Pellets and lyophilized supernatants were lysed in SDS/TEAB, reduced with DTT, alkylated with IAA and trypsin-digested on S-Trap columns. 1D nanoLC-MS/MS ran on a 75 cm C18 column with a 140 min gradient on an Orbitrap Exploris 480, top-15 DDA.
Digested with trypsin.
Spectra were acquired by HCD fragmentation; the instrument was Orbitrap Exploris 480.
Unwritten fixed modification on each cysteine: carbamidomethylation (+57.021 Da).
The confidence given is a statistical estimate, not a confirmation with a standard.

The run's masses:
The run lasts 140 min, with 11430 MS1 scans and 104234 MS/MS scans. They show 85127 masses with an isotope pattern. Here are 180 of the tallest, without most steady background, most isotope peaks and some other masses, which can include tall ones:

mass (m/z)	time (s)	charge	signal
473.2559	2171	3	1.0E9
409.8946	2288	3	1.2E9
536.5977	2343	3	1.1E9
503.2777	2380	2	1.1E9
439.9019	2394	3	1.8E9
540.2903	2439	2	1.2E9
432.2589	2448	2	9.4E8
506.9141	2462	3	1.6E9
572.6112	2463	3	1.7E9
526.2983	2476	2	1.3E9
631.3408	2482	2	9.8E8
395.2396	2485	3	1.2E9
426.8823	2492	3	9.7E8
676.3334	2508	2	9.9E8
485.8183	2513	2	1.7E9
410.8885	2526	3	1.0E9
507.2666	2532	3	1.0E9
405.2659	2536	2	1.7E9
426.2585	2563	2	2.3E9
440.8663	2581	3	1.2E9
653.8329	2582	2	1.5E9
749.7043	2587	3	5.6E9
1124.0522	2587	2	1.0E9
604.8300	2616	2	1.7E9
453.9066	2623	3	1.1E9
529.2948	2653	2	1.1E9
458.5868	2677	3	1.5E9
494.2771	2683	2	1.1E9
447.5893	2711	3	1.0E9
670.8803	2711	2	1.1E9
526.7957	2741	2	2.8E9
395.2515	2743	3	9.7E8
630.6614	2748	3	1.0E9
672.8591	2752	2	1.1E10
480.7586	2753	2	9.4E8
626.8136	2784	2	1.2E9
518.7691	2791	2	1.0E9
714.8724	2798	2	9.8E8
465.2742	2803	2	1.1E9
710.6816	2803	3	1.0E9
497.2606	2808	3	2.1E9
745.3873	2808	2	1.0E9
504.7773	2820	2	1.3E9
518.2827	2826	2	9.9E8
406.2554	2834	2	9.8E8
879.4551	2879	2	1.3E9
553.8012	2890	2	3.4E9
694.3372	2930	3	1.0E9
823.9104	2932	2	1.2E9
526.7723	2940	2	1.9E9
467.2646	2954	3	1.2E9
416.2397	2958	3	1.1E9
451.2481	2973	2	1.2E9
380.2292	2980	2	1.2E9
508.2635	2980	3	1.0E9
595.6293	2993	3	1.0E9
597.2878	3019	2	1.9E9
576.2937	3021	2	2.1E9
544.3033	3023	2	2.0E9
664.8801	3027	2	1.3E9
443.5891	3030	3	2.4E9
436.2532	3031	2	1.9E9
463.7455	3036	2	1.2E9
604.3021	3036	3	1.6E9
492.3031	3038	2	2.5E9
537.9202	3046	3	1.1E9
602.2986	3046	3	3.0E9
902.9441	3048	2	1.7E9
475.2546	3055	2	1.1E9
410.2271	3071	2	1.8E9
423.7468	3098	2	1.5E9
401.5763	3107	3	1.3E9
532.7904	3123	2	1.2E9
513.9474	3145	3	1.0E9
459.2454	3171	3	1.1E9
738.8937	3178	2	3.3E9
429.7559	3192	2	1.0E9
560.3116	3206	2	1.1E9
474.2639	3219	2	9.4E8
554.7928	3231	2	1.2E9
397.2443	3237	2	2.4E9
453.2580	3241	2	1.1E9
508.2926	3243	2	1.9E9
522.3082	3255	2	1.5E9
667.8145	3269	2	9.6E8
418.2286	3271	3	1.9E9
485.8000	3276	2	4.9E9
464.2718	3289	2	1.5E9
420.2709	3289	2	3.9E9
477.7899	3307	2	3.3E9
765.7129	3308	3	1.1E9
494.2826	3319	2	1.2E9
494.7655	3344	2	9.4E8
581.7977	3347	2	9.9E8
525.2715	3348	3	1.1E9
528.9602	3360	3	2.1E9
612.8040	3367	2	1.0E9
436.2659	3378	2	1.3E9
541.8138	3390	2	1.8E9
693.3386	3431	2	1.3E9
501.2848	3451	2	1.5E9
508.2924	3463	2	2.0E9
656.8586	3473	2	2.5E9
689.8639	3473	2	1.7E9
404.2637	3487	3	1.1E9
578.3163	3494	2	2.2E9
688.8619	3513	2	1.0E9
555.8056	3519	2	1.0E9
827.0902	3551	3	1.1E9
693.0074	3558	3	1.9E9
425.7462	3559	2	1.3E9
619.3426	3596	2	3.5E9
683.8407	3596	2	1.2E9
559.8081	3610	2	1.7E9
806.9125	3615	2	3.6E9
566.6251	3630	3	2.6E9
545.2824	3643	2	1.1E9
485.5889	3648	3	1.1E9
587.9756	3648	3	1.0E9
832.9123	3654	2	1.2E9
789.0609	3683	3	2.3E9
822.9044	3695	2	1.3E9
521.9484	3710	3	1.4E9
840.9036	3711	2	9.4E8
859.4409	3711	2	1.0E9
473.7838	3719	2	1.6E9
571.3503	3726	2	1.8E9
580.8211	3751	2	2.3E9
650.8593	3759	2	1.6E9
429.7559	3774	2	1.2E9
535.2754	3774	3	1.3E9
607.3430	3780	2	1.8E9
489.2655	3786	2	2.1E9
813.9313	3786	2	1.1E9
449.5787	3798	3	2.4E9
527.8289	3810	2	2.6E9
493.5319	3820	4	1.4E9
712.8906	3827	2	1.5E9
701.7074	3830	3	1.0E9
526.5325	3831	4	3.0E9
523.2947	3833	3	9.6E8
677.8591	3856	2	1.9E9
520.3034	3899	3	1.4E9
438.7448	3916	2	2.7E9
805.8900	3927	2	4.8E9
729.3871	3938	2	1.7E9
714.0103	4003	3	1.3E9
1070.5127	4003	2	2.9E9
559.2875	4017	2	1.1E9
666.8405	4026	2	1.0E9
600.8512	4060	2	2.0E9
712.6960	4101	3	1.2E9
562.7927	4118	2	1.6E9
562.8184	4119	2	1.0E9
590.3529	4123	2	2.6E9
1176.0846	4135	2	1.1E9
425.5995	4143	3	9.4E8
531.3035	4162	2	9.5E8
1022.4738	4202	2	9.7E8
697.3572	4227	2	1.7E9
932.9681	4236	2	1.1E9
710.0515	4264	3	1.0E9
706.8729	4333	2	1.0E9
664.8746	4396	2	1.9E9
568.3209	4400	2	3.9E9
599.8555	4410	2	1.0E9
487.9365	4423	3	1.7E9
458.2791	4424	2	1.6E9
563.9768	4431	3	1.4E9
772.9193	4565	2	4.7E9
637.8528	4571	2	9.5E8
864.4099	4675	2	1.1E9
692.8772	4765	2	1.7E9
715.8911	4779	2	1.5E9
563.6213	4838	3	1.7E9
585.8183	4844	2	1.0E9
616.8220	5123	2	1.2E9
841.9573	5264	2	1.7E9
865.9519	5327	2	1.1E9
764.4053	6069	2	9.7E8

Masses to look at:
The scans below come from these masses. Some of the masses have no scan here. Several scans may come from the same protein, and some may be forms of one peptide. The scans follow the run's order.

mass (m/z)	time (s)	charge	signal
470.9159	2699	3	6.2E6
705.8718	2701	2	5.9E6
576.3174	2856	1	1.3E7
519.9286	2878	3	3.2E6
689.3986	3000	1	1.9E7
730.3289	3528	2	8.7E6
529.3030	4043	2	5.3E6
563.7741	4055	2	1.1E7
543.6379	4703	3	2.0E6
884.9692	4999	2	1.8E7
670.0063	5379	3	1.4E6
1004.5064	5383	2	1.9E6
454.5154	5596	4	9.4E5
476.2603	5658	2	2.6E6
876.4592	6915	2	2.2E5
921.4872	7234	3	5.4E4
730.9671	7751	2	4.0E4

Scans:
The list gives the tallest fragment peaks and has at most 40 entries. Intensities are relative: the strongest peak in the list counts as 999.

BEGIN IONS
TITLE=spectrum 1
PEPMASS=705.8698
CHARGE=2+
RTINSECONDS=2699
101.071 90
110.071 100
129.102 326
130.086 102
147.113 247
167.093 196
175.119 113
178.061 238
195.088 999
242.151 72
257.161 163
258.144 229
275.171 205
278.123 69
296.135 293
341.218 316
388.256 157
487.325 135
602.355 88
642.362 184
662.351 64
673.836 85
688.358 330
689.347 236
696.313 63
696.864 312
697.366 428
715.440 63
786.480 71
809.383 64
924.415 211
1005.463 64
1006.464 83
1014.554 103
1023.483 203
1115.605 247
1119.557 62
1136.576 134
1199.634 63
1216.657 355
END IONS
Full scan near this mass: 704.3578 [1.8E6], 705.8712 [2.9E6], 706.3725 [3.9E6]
Matched peaks: 101.071 -> imm(Q); 110.071 -> imm(H); 129.102 -> y1-H2O; 130.086 -> y1-NH3; 147.113 -> y1; 167.093 -> a2; 195.088 -> b2; 242.151 -> internal IQ; 257.161 -> y2-H2O; 258.144 -> y2-NH3; 275.171 -> y2; 278.123 -> b3-H2O; 296.135 -> b3; 341.218 -> internal VIQ; 388.256 -> y3; 487.325 -> y4; 602.355 -> y5; 696.313 -> b7; 696.864 -> precursor-H2O++; 697.366 -> precursor-NH3++; 715.440 -> y6; 786.480 -> y7; 809.383 -> b8; 924.415 -> b9; 1005.463 -> b10-H2O; 1006.464 -> b10-NH3; 1014.554 -> y9; 1023.483 -> b10; 1115.605 -> y10; 1119.557 -> b11-NH3; 1136.576 -> b11; 1199.634 -> y11-NH3; 1216.657 -> y11
Top hit: GHTTNNALDVIQK
Assignment confidence: 99%

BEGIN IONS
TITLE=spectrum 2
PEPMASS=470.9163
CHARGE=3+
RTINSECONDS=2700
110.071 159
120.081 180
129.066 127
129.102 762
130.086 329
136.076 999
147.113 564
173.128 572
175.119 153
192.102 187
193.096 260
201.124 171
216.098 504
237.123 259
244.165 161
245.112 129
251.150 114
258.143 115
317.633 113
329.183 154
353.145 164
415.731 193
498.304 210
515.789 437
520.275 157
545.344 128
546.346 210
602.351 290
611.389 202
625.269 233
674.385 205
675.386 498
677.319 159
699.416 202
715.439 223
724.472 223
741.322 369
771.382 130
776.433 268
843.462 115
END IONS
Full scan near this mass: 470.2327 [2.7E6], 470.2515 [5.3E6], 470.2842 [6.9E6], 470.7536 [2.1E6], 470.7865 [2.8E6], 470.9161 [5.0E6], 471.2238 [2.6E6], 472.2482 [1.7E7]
Same neutral mass as scan 1, in a different charge state and at about the same time. Recurring here: that scan's y1, y5 and y6.
Matched peaks: 110.071 -> imm(H); 129.102 -> y1-H2O; 130.086 -> y1-NH3; 147.113 -> y1; 244.165 -> y4++; 258.143 -> y2-NH3; 602.351 -> y5; 625.269 -> b6; 715.439 -> y6
Top hit: GHTTNNALDVIQK
Assignment confidence: 90%
Likely interfering peptide: TNLIHLTK, 2+, precursor 470.28. Ions: 216.098 -> b2; 329.183 -> b3; 498.304 -> y4; 611.389 -> y5; 724.472 -> y6

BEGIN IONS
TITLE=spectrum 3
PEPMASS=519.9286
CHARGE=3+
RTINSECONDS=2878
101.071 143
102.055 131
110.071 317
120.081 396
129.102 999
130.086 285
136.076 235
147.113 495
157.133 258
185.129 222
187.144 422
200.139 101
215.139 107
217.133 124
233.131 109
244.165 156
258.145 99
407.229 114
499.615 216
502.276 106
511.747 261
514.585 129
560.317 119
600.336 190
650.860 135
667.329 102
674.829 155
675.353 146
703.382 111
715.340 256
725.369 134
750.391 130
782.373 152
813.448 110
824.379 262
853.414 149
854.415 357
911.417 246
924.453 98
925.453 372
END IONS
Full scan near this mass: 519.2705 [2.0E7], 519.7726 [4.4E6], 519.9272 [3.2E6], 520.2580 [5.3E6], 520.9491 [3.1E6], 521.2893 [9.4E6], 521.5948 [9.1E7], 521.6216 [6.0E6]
Matched peaks: 101.071 -> imm(Q); 102.055 -> imm(E); 110.071 -> imm(H); 120.081 -> imm(F); 129.102 -> y1-H2O; 130.086 -> y1-NH3; 147.113 -> y1; 258.145 -> y2-H2O; 703.382 -> y5; 715.340 -> y11++
Top hit: KPFSEEHLQWEK
Assignment confidence: 90%

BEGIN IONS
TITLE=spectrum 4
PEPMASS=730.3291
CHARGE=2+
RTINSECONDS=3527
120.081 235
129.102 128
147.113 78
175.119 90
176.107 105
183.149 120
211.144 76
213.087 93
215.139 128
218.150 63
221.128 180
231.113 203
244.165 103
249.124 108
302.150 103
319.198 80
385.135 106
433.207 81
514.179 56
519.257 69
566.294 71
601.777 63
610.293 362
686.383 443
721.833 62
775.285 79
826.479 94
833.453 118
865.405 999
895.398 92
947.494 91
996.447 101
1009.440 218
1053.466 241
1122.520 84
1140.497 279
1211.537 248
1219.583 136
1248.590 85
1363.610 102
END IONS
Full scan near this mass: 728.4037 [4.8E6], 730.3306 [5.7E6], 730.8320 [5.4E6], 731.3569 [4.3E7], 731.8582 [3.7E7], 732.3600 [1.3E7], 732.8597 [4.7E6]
Matched peaks: 120.081 -> imm(F); 175.119 -> y1; 221.128 -> a2; 231.113 -> b2-H2O; 249.124 -> b2; 302.150 -> b3-H2O; 433.207 -> y7++; 566.294 -> y4; 865.405 -> y7; 996.447 -> y8; 1053.466 -> y9; 1140.497 -> y10; 1211.537 -> y11
Top hit: FTASGMPSDEYVR
Assignment confidence: 99%

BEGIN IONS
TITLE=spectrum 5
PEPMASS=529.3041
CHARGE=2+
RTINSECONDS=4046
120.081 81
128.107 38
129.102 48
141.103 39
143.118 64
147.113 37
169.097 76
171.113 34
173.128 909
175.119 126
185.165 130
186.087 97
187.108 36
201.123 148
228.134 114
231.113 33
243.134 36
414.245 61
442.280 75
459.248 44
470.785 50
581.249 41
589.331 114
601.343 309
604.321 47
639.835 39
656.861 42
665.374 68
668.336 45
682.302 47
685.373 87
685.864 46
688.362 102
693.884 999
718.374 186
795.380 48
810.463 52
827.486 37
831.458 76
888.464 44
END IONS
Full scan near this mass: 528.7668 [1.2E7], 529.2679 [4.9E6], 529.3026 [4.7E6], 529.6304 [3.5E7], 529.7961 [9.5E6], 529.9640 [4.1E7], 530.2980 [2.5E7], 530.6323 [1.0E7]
Matched peaks: nothing assigned
Top hit: unknown

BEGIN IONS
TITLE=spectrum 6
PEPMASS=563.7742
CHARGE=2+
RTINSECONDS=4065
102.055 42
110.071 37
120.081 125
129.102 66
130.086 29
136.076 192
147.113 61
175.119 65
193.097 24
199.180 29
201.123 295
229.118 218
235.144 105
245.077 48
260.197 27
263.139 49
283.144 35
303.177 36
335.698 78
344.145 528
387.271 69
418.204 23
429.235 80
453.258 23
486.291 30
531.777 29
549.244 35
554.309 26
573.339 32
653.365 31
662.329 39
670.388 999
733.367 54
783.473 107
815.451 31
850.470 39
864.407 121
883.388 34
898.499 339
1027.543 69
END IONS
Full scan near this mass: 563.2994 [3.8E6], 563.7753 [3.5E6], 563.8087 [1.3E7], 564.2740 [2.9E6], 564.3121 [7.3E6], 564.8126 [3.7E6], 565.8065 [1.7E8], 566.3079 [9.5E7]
Matched peaks: 102.055 -> imm(E); 120.081 -> imm(F); 129.102 -> y1-H2O; 130.086 -> y1-NH3; 147.113 -> y1; 260.197 -> y2; 531.777 -> precursor-CH4SO++; 850.470 -> y7
Top hit: M[Oxidation]ENFSELLK
Assignment confidence: 85%
Lower-ranked matches: another sequence or form 15%

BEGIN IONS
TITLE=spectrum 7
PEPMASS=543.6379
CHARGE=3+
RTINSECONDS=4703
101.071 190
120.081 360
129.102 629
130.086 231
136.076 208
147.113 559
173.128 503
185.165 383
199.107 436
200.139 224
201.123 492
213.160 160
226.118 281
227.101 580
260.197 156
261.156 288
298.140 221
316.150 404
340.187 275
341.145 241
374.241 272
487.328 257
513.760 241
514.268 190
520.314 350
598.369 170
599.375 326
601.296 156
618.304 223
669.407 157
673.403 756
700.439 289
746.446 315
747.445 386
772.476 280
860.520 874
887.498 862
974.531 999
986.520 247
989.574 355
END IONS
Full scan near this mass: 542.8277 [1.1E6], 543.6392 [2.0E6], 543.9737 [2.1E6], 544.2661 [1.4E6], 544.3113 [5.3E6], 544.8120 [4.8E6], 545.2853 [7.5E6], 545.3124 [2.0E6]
Matched peaks: 101.071 -> imm(Q); 120.081 -> imm(F); 129.102 -> y1-H2O; 130.086 -> y1-NH3; 147.113 -> y1; 185.165 -> a2; 213.160 -> b2; 260.197 -> y2
Top hit: IVDTALQSFVTHGIK
Assignment confidence: 60%
Lower-ranked matches: another sequence or form 40%
Likely interfering peptide: LSDVWLLNK, 2+, precursor 544.31. Ions: 201.123 -> b2; 261.156 -> y2; 316.150 -> b3; 374.241 -> y3; 601.296 -> b5; 673.403 -> y5; 772.476 -> y6; 887.498 -> y7; 974.531 -> y8

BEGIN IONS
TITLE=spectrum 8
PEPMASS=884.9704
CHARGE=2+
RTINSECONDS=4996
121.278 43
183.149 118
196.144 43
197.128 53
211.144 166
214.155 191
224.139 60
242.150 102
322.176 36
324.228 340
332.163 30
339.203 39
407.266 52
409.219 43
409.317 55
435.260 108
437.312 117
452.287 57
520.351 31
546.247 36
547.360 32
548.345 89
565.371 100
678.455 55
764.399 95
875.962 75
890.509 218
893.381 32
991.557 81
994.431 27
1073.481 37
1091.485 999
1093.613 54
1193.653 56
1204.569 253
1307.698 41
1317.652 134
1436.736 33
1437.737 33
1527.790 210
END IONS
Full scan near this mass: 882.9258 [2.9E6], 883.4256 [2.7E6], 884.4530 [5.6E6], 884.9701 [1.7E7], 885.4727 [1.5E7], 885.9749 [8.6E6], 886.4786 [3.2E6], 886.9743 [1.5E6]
Matched peaks: 183.149 -> internal LP-CO; 211.144 -> internal LP; 214.155 -> a2; 224.139 -> b2-H2O; 242.150 -> b2; 322.176 -> b3-NH3; 324.228 -> internal LPI; 339.203 -> b3; 435.260 -> b4-NH3; 437.312 -> internal LPII; 452.287 -> b4; 546.247 -> y10++; 547.360 -> b5-H2O; 548.345 -> b5-NH3; 565.371 -> b5; 678.455 -> b6; 764.399 -> y14++; 875.962 -> precursor-H2O++; 893.381 -> y8; 994.431 -> y9; 1073.481 -> y10-H2O; 1091.485 -> y10; 1204.569 -> y11; 1317.652 -> y12; 1527.790 -> y14
Top hit: QLPIIIPTSTDDEQAK
Assignment confidence: 90%
Likely interfering peptide: LAM[Oxidation]ENTTTPTGLIFSR, 2+, precursor 884.45. Ions: 332.163 -> b3; 409.219 -> y3; 890.509 -> y8; 991.557 -> y9; 1193.653 -> y11; 1307.698 -> y12; 1436.736 -> y13

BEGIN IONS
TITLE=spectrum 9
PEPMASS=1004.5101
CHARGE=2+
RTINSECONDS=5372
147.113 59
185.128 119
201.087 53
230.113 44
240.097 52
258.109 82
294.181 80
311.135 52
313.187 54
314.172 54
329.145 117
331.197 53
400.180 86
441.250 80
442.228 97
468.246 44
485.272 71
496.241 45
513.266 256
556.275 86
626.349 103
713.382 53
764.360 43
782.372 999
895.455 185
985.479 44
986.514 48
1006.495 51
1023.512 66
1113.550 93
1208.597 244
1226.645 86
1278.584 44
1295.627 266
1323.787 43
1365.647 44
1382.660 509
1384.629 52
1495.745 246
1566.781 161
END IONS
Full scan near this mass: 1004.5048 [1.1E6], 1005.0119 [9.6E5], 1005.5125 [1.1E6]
Matched peaks: 147.113 -> y1; 185.128 -> b2; 201.087 -> internal AE; 230.113 -> internal EQ-CO; 240.097 -> internal EQ-H2O; 258.109 -> internal EQ; 294.181 -> y2; 311.135 -> internal AEQ-H2O; 313.187 -> internal QAL; 314.172 -> b3; 329.145 -> internal AEQ; 400.180 -> internal AEQA; 441.250 -> y3; 442.228 -> b4; 468.246 -> internal QLPE; 485.272 -> a5; 496.241 -> b5-NH3; 513.266 -> b5; 556.275 -> y4; 626.349 -> b6; 713.382 -> b7; 764.360 -> y6-H2O; 782.372 -> y6; 895.455 -> y7; 1006.495 -> y8-NH3; 1023.512 -> y8; 1113.550 -> b11; 1208.597 -> y10; 1226.645 -> b12; 1295.627 -> y11; 1382.660 -> y12; 1495.745 -> y13; 1566.781 -> y14
Top hit: LAEQALSSGQQLPEDFFK
Assignment confidence: 90%

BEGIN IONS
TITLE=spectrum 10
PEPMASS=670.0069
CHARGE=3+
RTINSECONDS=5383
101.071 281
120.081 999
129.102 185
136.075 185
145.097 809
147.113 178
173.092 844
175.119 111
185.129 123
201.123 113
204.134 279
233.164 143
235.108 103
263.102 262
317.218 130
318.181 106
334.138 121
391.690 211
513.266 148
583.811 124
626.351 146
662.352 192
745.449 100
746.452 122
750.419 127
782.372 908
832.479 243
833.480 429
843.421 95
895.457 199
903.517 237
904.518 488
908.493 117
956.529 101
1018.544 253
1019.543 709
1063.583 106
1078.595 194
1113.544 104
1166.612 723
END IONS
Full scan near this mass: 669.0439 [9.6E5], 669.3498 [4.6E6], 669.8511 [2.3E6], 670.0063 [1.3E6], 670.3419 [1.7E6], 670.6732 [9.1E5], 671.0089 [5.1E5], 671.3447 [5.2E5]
Same neutral mass as scan 9, in a different charge state and at about the same time. The peaks in common include that scan's b2, b5, b6, b11, y1, y6 and y7.
Matched peaks: 101.071 -> imm(Q); 120.081 -> imm(F); 129.102 -> y1-H2O; 147.113 -> y1; 185.129 -> b2; 391.690 -> y6++; 513.266 -> b5; 626.351 -> b6; 782.372 -> y6; 895.457 -> y7; 1113.544 -> b11
Top hit: LAEQALSSGQQLPEDFFK
Assignment confidence: 90%

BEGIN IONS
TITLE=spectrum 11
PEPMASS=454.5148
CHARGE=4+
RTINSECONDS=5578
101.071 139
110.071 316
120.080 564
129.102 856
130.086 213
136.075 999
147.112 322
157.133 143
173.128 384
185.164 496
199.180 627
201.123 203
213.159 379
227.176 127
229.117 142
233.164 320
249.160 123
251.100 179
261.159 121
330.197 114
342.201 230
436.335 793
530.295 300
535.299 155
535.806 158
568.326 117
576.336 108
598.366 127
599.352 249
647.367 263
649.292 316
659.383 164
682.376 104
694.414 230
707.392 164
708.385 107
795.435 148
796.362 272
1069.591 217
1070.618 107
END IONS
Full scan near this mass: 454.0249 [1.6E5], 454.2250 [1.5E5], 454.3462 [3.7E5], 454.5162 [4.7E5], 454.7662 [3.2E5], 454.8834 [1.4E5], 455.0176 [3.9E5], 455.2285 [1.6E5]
Matched peaks: 110.071 -> imm(H); 129.102 -> y1-H2O; 130.086 -> y1-NH3; 136.075 -> imm(Y); 147.112 -> y1; 199.180 -> a2; 227.176 -> b2; 330.197 -> y5++; 342.201 -> b3; 530.295 -> y13+++; 535.299 -> y9++; 599.352 -> y10++; 647.367 -> b11++; 659.383 -> y5; 1069.591 -> y9
Top hit: LLDYIKPDVVHVLYK
Assignment confidence: 99%

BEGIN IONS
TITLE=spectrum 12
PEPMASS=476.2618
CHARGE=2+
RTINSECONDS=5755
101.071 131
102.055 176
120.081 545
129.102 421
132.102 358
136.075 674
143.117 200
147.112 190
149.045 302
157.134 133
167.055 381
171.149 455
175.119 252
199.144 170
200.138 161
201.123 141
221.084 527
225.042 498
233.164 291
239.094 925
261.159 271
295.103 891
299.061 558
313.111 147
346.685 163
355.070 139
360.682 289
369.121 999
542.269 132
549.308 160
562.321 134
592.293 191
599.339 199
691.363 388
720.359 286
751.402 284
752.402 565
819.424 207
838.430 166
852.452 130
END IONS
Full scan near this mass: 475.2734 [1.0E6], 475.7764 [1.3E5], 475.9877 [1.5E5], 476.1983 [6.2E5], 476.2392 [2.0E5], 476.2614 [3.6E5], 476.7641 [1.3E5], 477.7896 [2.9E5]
Matched peaks: 102.055 -> imm(E); 120.081 -> imm(F); 129.102 -> y1-H2O; 147.112 -> y1; 233.164 -> a2; 261.159 -> b2; 592.293 -> y6; 691.363 -> y7; 838.430 -> y8
Top hit: IFVTEGTGK
Assignment confidence: 80%
Lower-ranked matches: another sequence or form 20%

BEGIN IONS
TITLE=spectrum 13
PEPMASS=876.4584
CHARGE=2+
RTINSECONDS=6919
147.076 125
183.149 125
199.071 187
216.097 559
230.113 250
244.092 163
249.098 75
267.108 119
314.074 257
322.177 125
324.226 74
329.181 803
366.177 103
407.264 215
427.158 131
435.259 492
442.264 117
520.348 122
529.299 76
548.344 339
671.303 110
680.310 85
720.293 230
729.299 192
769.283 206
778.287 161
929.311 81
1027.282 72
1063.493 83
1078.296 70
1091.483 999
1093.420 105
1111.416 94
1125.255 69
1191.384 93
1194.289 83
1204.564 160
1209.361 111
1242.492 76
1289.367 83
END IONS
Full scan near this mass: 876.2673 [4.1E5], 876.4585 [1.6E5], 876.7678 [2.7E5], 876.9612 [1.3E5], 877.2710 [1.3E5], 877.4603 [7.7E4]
Against scan 8, the neutral mass is about 17.02 Da lighter. Shared peaks include scan 8's y10 and y11. Moved by the same mass: that scan's b3 to 322.177, b4 to 435.259, b5 to 548.344.
Matched peaks: 322.177 -> b3; 324.226 -> internal LPI; 329.181 -> y3-NH3; 407.264 -> a4; 435.259 -> b4; 520.348 -> a5; 548.344 -> b5; 1091.483 -> y10; 1204.564 -> y11
Top hit: [Gln->pyro-Glu]-QLPIIIPTSTDDEQAK
Assignment confidence: 90%

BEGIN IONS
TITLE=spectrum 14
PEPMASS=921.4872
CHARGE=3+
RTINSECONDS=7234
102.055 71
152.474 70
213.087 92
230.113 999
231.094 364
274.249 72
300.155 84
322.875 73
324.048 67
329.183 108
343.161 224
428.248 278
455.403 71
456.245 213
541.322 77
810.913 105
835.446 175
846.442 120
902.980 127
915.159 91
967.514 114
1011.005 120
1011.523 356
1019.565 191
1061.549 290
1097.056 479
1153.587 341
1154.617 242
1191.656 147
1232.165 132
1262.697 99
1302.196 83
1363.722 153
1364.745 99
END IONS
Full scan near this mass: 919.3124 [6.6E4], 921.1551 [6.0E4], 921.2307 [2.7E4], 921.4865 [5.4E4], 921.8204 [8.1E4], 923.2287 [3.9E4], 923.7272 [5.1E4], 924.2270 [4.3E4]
Matched peaks: nothing assigned
Top hit: no peptide assigned
Seems to contain ions of: IGEGVIATSELADAATATAAIAADKFQR, 3+, precursor 921.15. Ions: 300.155 -> b3; 456.245 -> b5; 835.446 -> y7; 1019.565 -> y9; 1191.656 -> y11

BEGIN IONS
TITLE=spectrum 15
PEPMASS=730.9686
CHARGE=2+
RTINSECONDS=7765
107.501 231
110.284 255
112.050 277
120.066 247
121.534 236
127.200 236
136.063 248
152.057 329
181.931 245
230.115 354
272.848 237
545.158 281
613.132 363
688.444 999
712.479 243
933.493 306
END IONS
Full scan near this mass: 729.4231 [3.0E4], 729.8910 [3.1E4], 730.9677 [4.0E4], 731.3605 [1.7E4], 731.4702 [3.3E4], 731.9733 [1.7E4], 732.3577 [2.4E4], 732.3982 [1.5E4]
Matched peaks: nothing assigned
Top hit: no peptide assigned

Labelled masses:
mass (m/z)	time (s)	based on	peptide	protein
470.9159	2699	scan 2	GHTTNNALDVIQK	DNA modification methylase (A0A415G1H3)
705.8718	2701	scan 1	GHTTNNALDVIQK	DNA modification methylase (A0A415G1H3)
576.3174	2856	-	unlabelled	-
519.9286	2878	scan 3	KPFSEEHLQWEK	FMN reductase [NAD(P)H] (A0A6N2THC2)
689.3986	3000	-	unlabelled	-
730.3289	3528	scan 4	FTASGMPSDEYVR	FMN reductase [NAD(P)H] (A0A6N2THC2)
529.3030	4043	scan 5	unlabelled	-
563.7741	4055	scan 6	M[Oxidation]ENFSELLK	FMN reductase [NAD(P)H] (A0A6N2THC2)
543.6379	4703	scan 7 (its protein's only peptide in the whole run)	IVDTALQSFVTHGIK (uncertain)	HTH-type transcriptional repressor KstR2 (A0A6N2RBL1), if the peptide is right (rests on one peptide)
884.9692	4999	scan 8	QLPIIIPTSTDDEQAK	DNA modification methylase (A0A415G1H3)
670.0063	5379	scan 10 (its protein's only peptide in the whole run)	LAEQALSSGQQLPEDFFK	DUF6249 domain-containing protein (A0A139KNY8) (rests on one peptide)
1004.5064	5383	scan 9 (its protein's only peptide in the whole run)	LAEQALSSGQQLPEDFFK	DUF6249 domain-containing protein (A0A139KNY8) (rests on one peptide)
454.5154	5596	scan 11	LLDYIKPDVVHVLYK	sufC
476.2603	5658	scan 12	IFVTEGTGK (uncertain)	rpsI, if the peptide is right
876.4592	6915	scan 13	[Gln->pyro-Glu]-QLPIIIPTSTDDEQAK	DNA modification methylase (A0A415G1H3)
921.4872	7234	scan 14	unlabelled	-
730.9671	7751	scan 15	unlabelled	-

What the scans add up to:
- Scans 1, 2, 8 and 13: 2 peptides of DNA modification methylase (DW075_01175, A0A415G1H3, Bacteroides xylanisolvens). These scans cover residues 103-118 and 130-142 of its 154 residues.
- Scans 3, 4 and 6: 3 peptides of FMN reductase [NAD(P)H] (nfrA2_1, A0A6N2THC2, Bacteroides intestinalis). These scans cover residues 1-9, 121-133 and 158-169 of its 178 residues.